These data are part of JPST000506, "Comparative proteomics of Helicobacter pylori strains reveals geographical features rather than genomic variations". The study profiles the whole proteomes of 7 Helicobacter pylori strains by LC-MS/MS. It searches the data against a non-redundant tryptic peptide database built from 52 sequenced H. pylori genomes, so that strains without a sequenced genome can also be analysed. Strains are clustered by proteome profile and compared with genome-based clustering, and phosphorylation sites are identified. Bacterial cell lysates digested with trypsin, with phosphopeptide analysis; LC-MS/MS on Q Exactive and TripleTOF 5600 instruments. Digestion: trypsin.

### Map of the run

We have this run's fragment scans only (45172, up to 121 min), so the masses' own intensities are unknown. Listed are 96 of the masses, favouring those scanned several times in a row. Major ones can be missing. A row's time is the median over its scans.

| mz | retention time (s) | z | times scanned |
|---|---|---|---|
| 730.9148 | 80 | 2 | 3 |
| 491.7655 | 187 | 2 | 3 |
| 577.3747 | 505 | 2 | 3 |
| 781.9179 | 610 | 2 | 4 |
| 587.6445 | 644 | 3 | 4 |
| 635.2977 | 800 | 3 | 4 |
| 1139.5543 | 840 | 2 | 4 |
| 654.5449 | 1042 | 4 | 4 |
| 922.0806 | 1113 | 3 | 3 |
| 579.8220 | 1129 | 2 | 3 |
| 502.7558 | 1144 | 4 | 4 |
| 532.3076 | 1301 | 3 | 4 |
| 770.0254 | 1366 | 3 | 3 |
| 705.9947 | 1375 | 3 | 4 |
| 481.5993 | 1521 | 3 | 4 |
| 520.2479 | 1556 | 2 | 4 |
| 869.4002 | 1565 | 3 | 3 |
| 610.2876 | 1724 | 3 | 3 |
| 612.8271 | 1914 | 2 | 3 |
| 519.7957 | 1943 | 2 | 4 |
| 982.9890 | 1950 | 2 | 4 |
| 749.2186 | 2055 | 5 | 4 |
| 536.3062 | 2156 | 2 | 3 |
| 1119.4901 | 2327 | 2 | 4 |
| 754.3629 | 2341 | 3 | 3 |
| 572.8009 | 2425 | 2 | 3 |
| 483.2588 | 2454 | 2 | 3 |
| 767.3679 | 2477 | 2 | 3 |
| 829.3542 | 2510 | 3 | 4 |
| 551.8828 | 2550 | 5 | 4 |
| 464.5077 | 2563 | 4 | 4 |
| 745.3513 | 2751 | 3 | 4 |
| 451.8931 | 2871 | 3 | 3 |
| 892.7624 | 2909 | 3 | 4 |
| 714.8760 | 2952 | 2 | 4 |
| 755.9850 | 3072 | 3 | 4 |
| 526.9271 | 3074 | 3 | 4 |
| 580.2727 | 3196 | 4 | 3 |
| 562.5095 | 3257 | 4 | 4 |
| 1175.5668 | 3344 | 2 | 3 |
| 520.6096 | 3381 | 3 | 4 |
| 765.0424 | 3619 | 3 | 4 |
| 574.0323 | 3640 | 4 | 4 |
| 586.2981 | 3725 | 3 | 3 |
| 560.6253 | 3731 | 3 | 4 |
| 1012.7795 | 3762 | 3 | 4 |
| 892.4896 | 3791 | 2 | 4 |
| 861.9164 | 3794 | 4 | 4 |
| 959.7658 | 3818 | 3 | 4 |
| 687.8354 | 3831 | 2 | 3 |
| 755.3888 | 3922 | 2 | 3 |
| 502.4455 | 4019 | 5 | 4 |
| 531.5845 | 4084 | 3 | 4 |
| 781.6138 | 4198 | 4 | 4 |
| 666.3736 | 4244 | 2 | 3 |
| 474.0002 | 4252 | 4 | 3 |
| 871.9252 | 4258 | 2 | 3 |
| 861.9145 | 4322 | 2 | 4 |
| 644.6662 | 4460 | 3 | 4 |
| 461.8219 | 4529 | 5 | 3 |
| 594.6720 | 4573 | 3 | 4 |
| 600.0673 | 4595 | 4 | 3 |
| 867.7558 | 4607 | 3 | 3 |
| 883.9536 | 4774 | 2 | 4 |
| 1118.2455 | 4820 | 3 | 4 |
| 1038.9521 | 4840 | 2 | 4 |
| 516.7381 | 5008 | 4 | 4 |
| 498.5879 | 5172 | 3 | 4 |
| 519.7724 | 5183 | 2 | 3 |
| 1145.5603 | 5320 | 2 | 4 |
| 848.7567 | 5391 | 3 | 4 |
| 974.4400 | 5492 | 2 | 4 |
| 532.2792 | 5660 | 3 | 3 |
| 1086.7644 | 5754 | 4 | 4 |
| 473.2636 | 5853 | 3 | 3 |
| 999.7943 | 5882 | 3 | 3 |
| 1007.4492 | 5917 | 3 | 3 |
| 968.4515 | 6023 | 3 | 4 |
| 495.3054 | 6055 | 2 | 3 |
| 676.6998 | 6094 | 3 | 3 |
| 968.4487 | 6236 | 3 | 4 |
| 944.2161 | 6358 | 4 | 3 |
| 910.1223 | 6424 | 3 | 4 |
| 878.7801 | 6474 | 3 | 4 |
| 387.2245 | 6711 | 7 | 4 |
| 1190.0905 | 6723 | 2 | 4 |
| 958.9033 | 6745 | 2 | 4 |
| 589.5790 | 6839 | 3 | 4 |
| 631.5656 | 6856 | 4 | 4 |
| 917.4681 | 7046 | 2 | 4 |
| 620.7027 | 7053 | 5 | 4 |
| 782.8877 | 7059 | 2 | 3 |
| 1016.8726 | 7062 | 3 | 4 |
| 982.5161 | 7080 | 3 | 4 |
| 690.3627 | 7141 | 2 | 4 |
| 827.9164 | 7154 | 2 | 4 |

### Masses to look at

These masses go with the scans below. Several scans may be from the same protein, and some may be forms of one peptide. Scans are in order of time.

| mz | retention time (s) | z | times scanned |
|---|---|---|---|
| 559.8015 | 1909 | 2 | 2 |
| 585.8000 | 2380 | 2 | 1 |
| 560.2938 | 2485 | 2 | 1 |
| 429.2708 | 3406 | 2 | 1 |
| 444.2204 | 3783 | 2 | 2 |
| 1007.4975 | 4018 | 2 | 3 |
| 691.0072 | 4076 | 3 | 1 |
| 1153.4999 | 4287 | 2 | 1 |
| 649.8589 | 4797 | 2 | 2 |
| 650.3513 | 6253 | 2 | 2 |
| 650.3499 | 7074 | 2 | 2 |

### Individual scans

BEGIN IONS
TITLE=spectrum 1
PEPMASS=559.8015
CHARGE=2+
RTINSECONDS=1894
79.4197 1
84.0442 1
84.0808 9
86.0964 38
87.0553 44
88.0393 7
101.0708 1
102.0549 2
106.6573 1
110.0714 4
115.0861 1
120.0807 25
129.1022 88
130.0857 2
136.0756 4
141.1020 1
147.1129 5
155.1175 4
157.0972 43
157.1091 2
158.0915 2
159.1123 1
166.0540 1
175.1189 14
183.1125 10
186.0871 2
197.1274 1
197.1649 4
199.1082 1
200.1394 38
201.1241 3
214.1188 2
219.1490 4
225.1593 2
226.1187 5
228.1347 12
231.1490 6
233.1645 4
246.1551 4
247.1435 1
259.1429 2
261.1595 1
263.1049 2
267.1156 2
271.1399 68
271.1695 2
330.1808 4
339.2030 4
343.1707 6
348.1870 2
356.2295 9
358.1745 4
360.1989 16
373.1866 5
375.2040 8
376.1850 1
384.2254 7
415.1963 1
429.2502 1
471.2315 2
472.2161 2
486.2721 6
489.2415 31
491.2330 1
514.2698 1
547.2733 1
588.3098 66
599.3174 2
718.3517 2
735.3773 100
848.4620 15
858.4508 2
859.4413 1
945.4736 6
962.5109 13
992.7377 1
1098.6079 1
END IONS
Best candidate: GVNLFVENAR (firm, 99%)
Protein: a variant or close relative of Methyl-accepting chemotaxis protein TlpB (tlpB, A0A7K1NYX8)
Interpreted peaks: {"175.1189": "y1", "246.1551": "y2", "360.1989": "y3", "489.2415": "y4", "588.3098": "y5", "735.3773": "y6", "848.4620": "y7", "962.5109": "y8", "157.0972": "b2", "271.1399": "b3", "384.2254": "b4", "157.1091": "y1-H2O", "158.0915": "y1-NH3", "343.1707": "y3-NH3", "471.2315": "y4-H2O", "472.2161": "y4-NH3", "718.3517": "y6-NH3", "945.4736": "y8-NH3", "514.2698": "b5-NH3", "129.1022": "a2", "356.2295": "a4", "186.0871": "int. NA", "200.1394": "int. NL-CO", "214.1188": "int. VN", "219.1490": "int. FV-CO", "228.1347": "int. NL", "233.1645": "int. LF-CO", "247.1435": "int. FV", "261.1595": "int. LF", "358.1745": "int. FVE-H2O", "375.2040": "int. NLF", "376.1850": "int. FVE", "84.0442": "imm. E-H2O", "86.0964": "imm. L/I", "87.0553": "imm. N", "102.0549": "imm. E", "120.0807": "imm. F"}

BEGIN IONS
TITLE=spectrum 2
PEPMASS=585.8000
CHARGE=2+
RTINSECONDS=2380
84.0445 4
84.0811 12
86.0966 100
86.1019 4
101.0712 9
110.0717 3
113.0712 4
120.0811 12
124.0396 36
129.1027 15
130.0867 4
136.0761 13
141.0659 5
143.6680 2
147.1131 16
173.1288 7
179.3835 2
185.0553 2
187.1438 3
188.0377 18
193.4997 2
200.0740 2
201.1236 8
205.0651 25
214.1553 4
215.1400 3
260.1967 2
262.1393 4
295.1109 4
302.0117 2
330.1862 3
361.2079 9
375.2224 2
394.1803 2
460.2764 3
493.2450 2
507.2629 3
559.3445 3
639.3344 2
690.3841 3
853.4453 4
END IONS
Best candidate: GM(ox)IYMVVVDK (firm, 99%)
Protein: Methyl-accepting chemotaxis protein TlpB (tlpB, A0A7K1NYX8)
Interpreted peaks: {"147.1131": "y1", "262.1393": "y2", "361.2079": "y3", "460.2764": "y4", "559.3445": "y5", "690.3841": "y6", "853.4453": "y7", "205.0651": "b2", "129.1027": "y1-H2O", "130.0867": "y1-NH3", "141.0659": "b2-CH4SO", "295.1109": "int. YM", "330.1862": "int. MVV", "394.1803": "int. YMV", "493.2450": "int. YMVV", "507.2629": "int. IYMV", "84.0811": "imm. K-NH3", "86.0966": "imm. L/I", "136.0761": "imm. Y"}

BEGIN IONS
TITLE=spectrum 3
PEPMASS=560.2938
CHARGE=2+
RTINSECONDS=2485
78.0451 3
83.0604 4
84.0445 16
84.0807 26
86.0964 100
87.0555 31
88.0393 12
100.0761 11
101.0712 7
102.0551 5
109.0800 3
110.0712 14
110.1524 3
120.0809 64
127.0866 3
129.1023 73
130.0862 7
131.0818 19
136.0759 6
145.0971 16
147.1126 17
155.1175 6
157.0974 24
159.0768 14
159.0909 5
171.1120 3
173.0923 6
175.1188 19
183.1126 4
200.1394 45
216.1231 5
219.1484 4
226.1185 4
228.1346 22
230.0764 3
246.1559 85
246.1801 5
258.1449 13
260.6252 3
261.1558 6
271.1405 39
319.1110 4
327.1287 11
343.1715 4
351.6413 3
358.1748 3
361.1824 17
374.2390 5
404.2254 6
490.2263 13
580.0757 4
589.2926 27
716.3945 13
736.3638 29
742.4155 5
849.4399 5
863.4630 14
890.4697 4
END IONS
Compared with scan 1, this peptide measures about 0.98 Da heavier. The peaks in common include scan 1's b2, b3, y1 and y2. Shifted by that mass: scan 1's y3 to 361.1824, y4 to 490.2263, y5 to 589.2926, y6 to 736.3638, y7 to 849.4399.
Best candidate: GVNLFVEN(deam)AR (firm, 99%)
Protein: a variant or close relative of Methyl-accepting chemotaxis protein TlpB (tlpB, A0A7K1NYX8)
Interpreted peaks: {"175.1188": "y1", "246.1559": "y2", "361.1824": "y3", "490.2263": "y4", "589.2926": "y5", "736.3638": "y6", "849.4399": "y7", "157.0974": "b2", "271.1405": "b3", "343.1715": "y3-H2O", "129.1023": "a2", "200.1394": "int. NL-CO", "228.1346": "int. NL", "84.0445": "imm. E-H2O", "86.0964": "imm. L/I", "87.0555": "imm. N", "102.0551": "imm. E", "120.0809": "imm. F"}

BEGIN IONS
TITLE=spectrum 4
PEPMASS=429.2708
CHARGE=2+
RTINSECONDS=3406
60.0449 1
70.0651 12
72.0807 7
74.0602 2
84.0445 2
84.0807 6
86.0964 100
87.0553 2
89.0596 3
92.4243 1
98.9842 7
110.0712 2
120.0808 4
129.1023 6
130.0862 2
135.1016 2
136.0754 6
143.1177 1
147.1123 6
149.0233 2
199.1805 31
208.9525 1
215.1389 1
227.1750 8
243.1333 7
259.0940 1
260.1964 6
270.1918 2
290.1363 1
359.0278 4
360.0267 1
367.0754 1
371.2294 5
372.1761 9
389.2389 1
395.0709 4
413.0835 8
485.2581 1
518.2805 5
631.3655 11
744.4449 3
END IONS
Best candidate: LIIEEIK (tentative, 55%); else LLLEELK (tentative, 40%)
The I/L forms fit the peaks equally well.
Protein: a variant or close relative of Methyl-accepting chemotaxis protein TlpB (tlpB, A0A7K1NYX8)
Interpreted peaks (top candidate): {"147.1123": "y1", "260.1964": "y2", "389.2389": "y3", "518.2805": "y4", "631.3655": "y5", "744.4449": "y6", "227.1750": "b2", "129.1023": "y1-H2O", "130.0862": "y1-NH3", "371.2294": "y3-H2O", "199.1805": "a2", "215.1389": "int. IE-CO", "243.1333": "int. IE", "259.0940": "int. EE", "372.1761": "int. IEE", "485.2581": "int. IIEE", "84.0445": "imm. E-H2O", "84.0807": "imm. K-NH3", "86.0964": "imm. L/I"}

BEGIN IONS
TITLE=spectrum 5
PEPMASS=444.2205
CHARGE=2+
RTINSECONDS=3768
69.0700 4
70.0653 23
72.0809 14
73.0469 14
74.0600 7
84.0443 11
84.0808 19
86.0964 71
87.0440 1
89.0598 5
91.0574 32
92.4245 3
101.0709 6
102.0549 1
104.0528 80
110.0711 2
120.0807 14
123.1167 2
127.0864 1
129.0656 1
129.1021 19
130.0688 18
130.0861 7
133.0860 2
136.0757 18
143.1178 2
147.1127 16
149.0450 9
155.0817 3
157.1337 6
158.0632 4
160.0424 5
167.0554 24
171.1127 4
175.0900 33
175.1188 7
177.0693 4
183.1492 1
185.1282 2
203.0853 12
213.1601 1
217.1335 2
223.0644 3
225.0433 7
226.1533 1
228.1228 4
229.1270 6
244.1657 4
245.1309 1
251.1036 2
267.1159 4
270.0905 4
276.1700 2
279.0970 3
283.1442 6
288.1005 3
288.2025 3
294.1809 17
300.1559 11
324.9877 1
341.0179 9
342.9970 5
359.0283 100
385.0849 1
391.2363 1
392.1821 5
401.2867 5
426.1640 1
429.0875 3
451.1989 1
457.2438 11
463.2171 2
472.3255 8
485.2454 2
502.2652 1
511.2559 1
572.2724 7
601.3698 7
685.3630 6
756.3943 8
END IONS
Best candidate: MALDYFK (firm, 99%)
Protein: Methyl-accepting chemotaxis protein TlpB (tlpB, A0A7K1NYX8)
Interpreted peaks: {"147.1127": "y1", "294.1809": "y2", "457.2438": "y3", "572.2724": "y4", "685.3630": "y5", "756.3943": "y6", "203.0853": "b2", "129.1021": "y1-H2O", "130.0861": "y1-NH3", "276.1700": "y2-H2O", "175.0900": "a2", "300.1559": "int. ALD", "392.1821": "int. LDY", "426.1640": "int. DYF", "463.2171": "int. ALDY", "84.0808": "imm. K-NH3", "86.0964": "imm. L/I", "104.0528": "imm. M", "120.0807": "imm. F", "136.0757": "imm. Y"}

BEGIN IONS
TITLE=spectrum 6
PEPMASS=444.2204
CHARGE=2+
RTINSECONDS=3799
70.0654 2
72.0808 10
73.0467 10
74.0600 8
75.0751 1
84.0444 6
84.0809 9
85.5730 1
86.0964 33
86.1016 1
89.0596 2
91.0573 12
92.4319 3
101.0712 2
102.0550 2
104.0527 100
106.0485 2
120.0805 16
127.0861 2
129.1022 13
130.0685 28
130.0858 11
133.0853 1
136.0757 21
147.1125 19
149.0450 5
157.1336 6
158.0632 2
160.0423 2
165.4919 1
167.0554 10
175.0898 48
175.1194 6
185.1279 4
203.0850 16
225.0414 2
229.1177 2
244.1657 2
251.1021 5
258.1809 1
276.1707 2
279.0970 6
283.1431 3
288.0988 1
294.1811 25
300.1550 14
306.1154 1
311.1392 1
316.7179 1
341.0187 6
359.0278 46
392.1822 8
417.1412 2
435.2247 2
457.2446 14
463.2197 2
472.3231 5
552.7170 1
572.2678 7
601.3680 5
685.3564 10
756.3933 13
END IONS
The same precursor as scan 5. The peaks in common include that scan's b2, y1, y2, y3, y4, y5 and y6.
Best candidate: MALDYFK (firm, 99%)
Protein: Methyl-accepting chemotaxis protein TlpB (tlpB, A0A7K1NYX8)
Interpreted peaks: {"147.1125": "y1", "294.1811": "y2", "457.2446": "y3", "572.2678": "y4", "685.3564": "y5", "756.3933": "y6", "203.0850": "b2", "129.1022": "y1-H2O", "130.0858": "y1-NH3", "276.1707": "y2-H2O", "175.0898": "a2", "157.1336": "int. AL-CO", "185.1279": "int. AL", "229.1177": "int. LD", "251.1021": "int. DY-CO", "279.0970": "int. DY", "283.1431": "int. YF-CO", "300.1550": "int. ALD", "311.1392": "int. YF", "392.1822": "int. LDY", "463.2197": "int. ALDY", "84.0809": "imm. K-NH3", "86.0964": "imm. L/I", "104.0527": "imm. M", "120.0805": "imm. F", "136.0757": "imm. Y"}

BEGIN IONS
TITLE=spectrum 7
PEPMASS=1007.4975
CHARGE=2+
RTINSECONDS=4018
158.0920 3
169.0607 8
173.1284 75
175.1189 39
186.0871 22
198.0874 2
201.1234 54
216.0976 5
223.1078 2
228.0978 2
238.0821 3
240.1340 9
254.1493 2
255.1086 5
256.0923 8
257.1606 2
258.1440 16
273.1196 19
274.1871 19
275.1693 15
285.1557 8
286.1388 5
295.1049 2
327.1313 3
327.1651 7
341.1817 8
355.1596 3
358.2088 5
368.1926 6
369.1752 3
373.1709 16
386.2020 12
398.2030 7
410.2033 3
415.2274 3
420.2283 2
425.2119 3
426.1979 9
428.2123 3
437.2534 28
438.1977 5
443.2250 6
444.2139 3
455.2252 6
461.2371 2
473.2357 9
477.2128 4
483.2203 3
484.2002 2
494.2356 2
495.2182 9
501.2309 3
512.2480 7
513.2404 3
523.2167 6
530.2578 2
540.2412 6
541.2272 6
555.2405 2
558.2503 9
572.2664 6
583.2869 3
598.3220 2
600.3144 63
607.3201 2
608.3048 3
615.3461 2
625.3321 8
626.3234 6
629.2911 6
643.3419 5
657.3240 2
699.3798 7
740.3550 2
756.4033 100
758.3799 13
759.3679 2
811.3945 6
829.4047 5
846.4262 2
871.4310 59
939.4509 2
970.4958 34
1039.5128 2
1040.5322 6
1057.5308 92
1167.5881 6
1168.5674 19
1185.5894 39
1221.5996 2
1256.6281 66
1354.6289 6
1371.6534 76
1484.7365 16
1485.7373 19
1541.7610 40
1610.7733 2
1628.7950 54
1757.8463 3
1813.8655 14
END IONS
Best candidate: TVGQSGLDAQSVDGVYYVR (firm, 99%)
Protein: Methyl-accepting chemotaxis protein TlpB (tlpB, A0A7K1NYX8)
Interpreted peaks: {"175.1189": "y1", "274.1871": "y2", "437.2534": "y3", "600.3144": "y4", "699.3798": "y5", "756.4033": "y6", "871.4310": "y7", "970.4958": "y8", "1057.5308": "y9", "1185.5894": "y10", "1256.6281": "y11", "1371.6534": "y12", "1484.7365": "y13", "1541.7610": "y14", "1628.7950": "y15", "1813.8655": "y17", "201.1234": "b2", "258.1440": "b3", "386.2020": "b4", "473.2357": "b5", "530.2578": "b6", "643.3419": "b7", "829.4047": "b9", "158.0920": "y1-NH3", "257.1606": "y2-NH3", "420.2283": "y3-NH3", "583.2869": "y4-NH3", "1039.5128": "y9-H2O", "1167.5881": "y10-H2O", "1168.5674": "y10-NH3", "1354.6289": "y12-NH3", "1610.7733": "y15-H2O", "240.1340": "b3-H2O", "368.1926": "b4-H2O", "369.1752": "b4-NH3", "455.2252": "b5-H2O", "512.2480": "b6-H2O", "625.3321": "b7-H2O", "740.3550": "b8-H2O", "811.3945": "b9-H2O", "939.4509": "b10-H2O", "173.1284": "a2", "358.2088": "a4", "615.3461": "a7", "186.0871": "int. GQ", "198.0874": "int. QS-H2O", "216.0976": "int. QS", "255.1086": "int. GQS-H2O", "273.1196": "int. GQS", "285.1557": "int. VGQ", "286.1388": "int. GLD", "327.1313": "int. YY", "373.1709": "int. SGLD", "428.2123": "int. LDAQ", "483.2203": "int. GVYY", "1485.7373": "y13+i"}

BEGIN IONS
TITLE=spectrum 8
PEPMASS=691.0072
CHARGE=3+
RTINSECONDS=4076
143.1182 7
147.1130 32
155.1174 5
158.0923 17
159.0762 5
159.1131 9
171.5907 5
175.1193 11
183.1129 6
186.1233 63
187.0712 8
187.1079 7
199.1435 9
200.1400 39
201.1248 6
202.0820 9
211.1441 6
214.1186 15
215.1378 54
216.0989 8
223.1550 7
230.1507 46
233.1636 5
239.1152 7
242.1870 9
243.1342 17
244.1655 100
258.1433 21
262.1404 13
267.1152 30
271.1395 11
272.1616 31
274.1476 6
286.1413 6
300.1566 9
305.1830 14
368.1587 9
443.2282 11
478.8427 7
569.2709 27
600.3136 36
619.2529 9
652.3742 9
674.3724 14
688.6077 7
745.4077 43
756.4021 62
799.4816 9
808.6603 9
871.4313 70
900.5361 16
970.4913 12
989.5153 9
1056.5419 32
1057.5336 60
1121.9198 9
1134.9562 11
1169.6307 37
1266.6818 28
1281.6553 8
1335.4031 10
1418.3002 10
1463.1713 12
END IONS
Against scan 7, this peptide measures about 57.02 Da heavier. The peaks in common include scan 7's y1, y4, y6, y7, y8 and y9. Shifted by that mass: scan 7's b2 to 258.1433, b4 to 443.2282.
Best candidate: (cam)-TVGQSGLDAQSVDGVYYVR (tentative, 60%)
Protein: Methyl-accepting chemotaxis protein TlpB (tlpB, A0A7K1NYX8), if the peptide is right
Interpreted peaks: {"175.1193": "y1", "600.3136": "y4", "756.4021": "y6", "871.4313": "y7", "970.4913": "y8", "1057.5336": "y9", "159.0762": "b1", "258.1433": "b2", "443.2282": "b4", "158.0923": "y1-NH3", "569.2709": "b6-H2O", "230.1507": "a2", "286.1413": "int. GLD", "300.1566": "int. LDA"}

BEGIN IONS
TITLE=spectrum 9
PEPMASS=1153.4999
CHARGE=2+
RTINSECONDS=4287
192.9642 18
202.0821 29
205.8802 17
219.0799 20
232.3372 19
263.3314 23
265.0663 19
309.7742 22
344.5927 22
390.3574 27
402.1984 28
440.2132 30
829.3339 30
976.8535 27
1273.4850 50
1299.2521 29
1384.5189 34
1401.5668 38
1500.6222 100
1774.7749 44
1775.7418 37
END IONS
Best candidate: MSSNLSSVVQDSNQSMDDYAK (good, 90%)
Protein: a variant or close relative of Methyl-accepting chemotaxis protein TlpB (tlpB, A0A7K1NYX8)
Interpreted peaks: {"829.3339": "y7", "1273.4850": "y11", "1401.5668": "y12", "1500.6222": "y13", "219.0799": "b2", "1384.5189": "y12-NH3", "202.0821": "int. SN", "402.1984": "int. SSNL"}

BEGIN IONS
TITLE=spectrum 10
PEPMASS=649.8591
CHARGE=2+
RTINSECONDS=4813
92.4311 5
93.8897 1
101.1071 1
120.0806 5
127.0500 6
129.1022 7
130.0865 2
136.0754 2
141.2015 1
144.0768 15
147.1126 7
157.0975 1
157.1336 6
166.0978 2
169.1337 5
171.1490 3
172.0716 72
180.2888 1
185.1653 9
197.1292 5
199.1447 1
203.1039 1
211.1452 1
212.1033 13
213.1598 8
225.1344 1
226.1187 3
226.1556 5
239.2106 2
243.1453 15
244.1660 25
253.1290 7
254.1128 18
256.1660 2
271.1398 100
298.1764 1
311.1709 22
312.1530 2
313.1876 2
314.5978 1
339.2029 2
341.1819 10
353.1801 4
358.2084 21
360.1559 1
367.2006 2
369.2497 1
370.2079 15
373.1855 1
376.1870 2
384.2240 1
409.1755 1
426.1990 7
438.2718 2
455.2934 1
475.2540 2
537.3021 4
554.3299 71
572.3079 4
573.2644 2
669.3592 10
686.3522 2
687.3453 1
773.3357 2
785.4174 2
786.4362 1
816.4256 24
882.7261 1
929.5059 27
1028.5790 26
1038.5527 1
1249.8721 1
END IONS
Best candidate: NGVVLFDPVNPK (firm, 99%)
Protein: Methyl-accepting chemotaxis protein TlpB (tlpB, A0A7K1NYX8)
Interpreted peaks: {"147.1126": "y1", "244.1660": "y2", "358.2084": "y3", "554.3299": "y5", "669.3592": "y6", "816.4256": "y7", "929.5059": "y8", "1028.5790": "y9", "172.0716": "b2", "271.1398": "b3", "370.2079": "b4", "129.1022": "y1-H2O", "130.0865": "y1-NH3", "226.1556": "y2-H2O", "341.1819": "y3-NH3", "537.3021": "y5-NH3", "253.1290": "b3-H2O", "254.1128": "b3-NH3", "353.1801": "b4-NH3", "144.0768": "a2", "243.1453": "a3", "157.0975": "int. GV", "169.1337": "int. PV-CO", "171.1490": "int. VV-CO", "185.1653": "int. VL-CO", "197.1292": "int. PV", "199.1447": "int. VV", "212.1033": "int. NP", "213.1598": "int. VL", "256.1660": "int. GVV", "311.1709": "int. PVN", "312.1530": "int. DPV", "360.1559": "int. FDP", "369.2497": "int. GVVL", "376.1870": "int. LFD", "426.1990": "int. DPVN", "475.2540": "int. VLFD", "101.1071": "imm. K", "120.0806": "imm. F"}

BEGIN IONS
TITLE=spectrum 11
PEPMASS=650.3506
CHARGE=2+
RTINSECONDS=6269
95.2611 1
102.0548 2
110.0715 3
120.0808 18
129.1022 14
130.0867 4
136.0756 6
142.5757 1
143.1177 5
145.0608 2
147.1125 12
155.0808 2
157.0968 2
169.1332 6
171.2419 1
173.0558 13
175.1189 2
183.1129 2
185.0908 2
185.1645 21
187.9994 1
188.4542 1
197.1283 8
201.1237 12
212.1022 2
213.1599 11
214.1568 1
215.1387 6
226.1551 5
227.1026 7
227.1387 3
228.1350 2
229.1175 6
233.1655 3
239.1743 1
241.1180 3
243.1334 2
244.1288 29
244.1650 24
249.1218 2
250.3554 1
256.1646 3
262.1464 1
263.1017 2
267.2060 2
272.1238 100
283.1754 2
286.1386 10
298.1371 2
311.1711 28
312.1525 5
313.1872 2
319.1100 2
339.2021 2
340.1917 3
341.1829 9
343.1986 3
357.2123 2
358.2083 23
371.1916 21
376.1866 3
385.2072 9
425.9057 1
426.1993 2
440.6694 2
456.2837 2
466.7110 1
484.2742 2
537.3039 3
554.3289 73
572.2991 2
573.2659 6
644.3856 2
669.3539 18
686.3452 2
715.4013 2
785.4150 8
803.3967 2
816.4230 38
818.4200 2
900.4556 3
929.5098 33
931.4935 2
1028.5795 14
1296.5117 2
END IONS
Compared with scan 10, this peptide measures about 0.98 Da heavier. Shared peaks include scan 10's y1, y2, y3, y5, y6, y7, y8 and y9. Shifted by that mass: scan 10's b2 to 173.0558, b3 to 272.1238, b4 to 371.1916.
Best candidate: N(deam)GVVLFDPVNPK (firm, 98%)
Protein: Methyl-accepting chemotaxis protein TlpB (tlpB, A0A7K1NYX8)
Interpreted peaks: {"147.1125": "y1", "244.1650": "y2", "358.2083": "y3", "554.3289": "y5", "669.3539": "y6", "816.4230": "y7", "929.5098": "y8", "1028.5795": "y9", "173.0558": "b2", "272.1238": "b3", "371.1916": "b4", "484.2742": "b5", "129.1022": "y1-H2O", "130.0867": "y1-NH3", "226.1551": "y2-H2O", "227.1387": "y2-NH3", "341.1829": "y3-NH3", "537.3039": "y5-NH3", "145.0608": "a2", "244.1288": "a3", "343.1986": "a4", "456.2837": "a5", "157.0968": "int. GV", "169.1332": "int. PV-CO", "185.1645": "int. VL-CO", "197.1283": "int. PV", "212.1022": "int. NP", "213.1599": "int. VL", "256.1646": "int. GVV", "263.1017": "int. FD", "311.1711": "int. PVN", "312.1525": "int. DPV", "376.1866": "int. LFD", "426.1993": "int. DPVN", "120.0808": "imm. F"}

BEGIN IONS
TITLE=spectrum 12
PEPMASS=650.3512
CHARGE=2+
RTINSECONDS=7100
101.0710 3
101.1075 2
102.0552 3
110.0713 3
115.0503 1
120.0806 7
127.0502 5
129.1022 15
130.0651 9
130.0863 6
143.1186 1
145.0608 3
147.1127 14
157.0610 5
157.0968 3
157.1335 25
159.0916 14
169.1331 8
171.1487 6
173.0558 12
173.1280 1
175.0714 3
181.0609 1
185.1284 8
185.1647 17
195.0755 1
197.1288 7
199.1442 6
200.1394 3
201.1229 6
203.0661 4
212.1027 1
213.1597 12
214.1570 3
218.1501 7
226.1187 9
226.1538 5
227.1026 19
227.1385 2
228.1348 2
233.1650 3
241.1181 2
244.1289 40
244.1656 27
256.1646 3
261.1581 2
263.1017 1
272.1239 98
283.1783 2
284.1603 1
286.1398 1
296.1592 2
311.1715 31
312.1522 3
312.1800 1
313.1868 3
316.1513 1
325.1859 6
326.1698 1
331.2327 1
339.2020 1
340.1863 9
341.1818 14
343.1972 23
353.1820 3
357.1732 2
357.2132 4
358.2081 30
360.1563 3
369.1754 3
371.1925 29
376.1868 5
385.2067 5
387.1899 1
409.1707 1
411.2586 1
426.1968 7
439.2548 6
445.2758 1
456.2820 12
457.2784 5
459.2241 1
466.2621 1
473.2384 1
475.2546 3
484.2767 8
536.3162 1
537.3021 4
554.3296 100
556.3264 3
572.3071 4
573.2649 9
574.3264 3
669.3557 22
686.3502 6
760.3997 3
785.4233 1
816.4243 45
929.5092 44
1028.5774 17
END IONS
Same precursor as scan 11, but 14 min later. Shared peaks include scan 11's y1, y2, y3, y5, y6, y7, y8 and y9.
Best candidate: N(deam)GVVLFDPVNPK (firm, 98%)
Protein: Methyl-accepting chemotaxis protein TlpB (tlpB, A0A7K1NYX8)
Interpreted peaks: {"147.1127": "y1", "244.1656": "y2", "358.2081": "y3", "457.2784": "y4", "554.3296": "y5", "669.3557": "y6", "816.4243": "y7", "929.5092": "y8", "1028.5774": "y9", "173.0558": "b2", "272.1239": "b3", "371.1925": "b4", "484.2767": "b5", "129.1022": "y1-H2O", "130.0863": "y1-NH3", "226.1538": "y2-H2O", "227.1385": "y2-NH3", "341.1818": "y3-NH3", "537.3021": "y5-NH3", "353.1820": "b4-H2O", "466.2621": "b5-H2O", "145.0608": "a2", "244.1289": "a3", "343.1972": "a4", "456.2820": "a5", "157.0968": "int. GV", "169.1331": "int. PV-CO", "171.1487": "int. VV-CO", "185.1647": "int. VL-CO", "197.1288": "int. PV", "199.1442": "int. VV", "212.1027": "int. NP", "213.1597": "int. VL", "233.1650": "int. LF-CO", "256.1646": "int. GVV", "261.1581": "int. LF", "263.1017": "int. FD", "311.1715": "int. PVN", "360.1563": "int. FDP", "376.1868": "int. LFD", "426.1968": "int. DPVN", "459.2241": "int. FDPV", "473.2384": "int. LFDP", "475.2546": "int. VLFD", "101.1075": "imm. K", "120.0806": "imm. F"}

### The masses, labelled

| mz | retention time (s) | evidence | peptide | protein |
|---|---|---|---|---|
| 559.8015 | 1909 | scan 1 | GVNLFVENAR | a variant or close relative of tlpB |
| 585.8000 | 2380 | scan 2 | GM(ox)IYMVVVDK | tlpB |
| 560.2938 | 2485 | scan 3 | GVNLFVEN(deam)AR | a variant or close relative of tlpB |
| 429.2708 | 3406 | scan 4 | LIIEEIK (I or L uncertain) | a variant or close relative of tlpB |
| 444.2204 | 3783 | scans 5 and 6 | MALDYFK | tlpB |
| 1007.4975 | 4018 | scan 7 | TVGQSGLDAQSVDGVYYVR | tlpB |
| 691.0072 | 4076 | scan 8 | (cam)-TVGQSGLDAQSVDGVYYVR (uncertain) | tlpB, if the peptide is right |
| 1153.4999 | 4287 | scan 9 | MSSNLSSVVQDSNQSMDDYAK | a variant or close relative of tlpB |
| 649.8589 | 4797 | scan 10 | NGVVLFDPVNPK | tlpB |
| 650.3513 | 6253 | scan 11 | N(deam)GVVLFDPVNPK | tlpB |
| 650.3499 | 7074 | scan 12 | N(deam)GVVLFDPVNPK | tlpB |

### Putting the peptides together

- Scans 1, 2, 3, 4, 5, 6, 7, 9, 10, 11 and 12: 7 peptides of Methyl-accepting chemotaxis protein TlpB (tlpB, A0A7K1NYX8) or of its close relatives. Scan 8 may belong here too.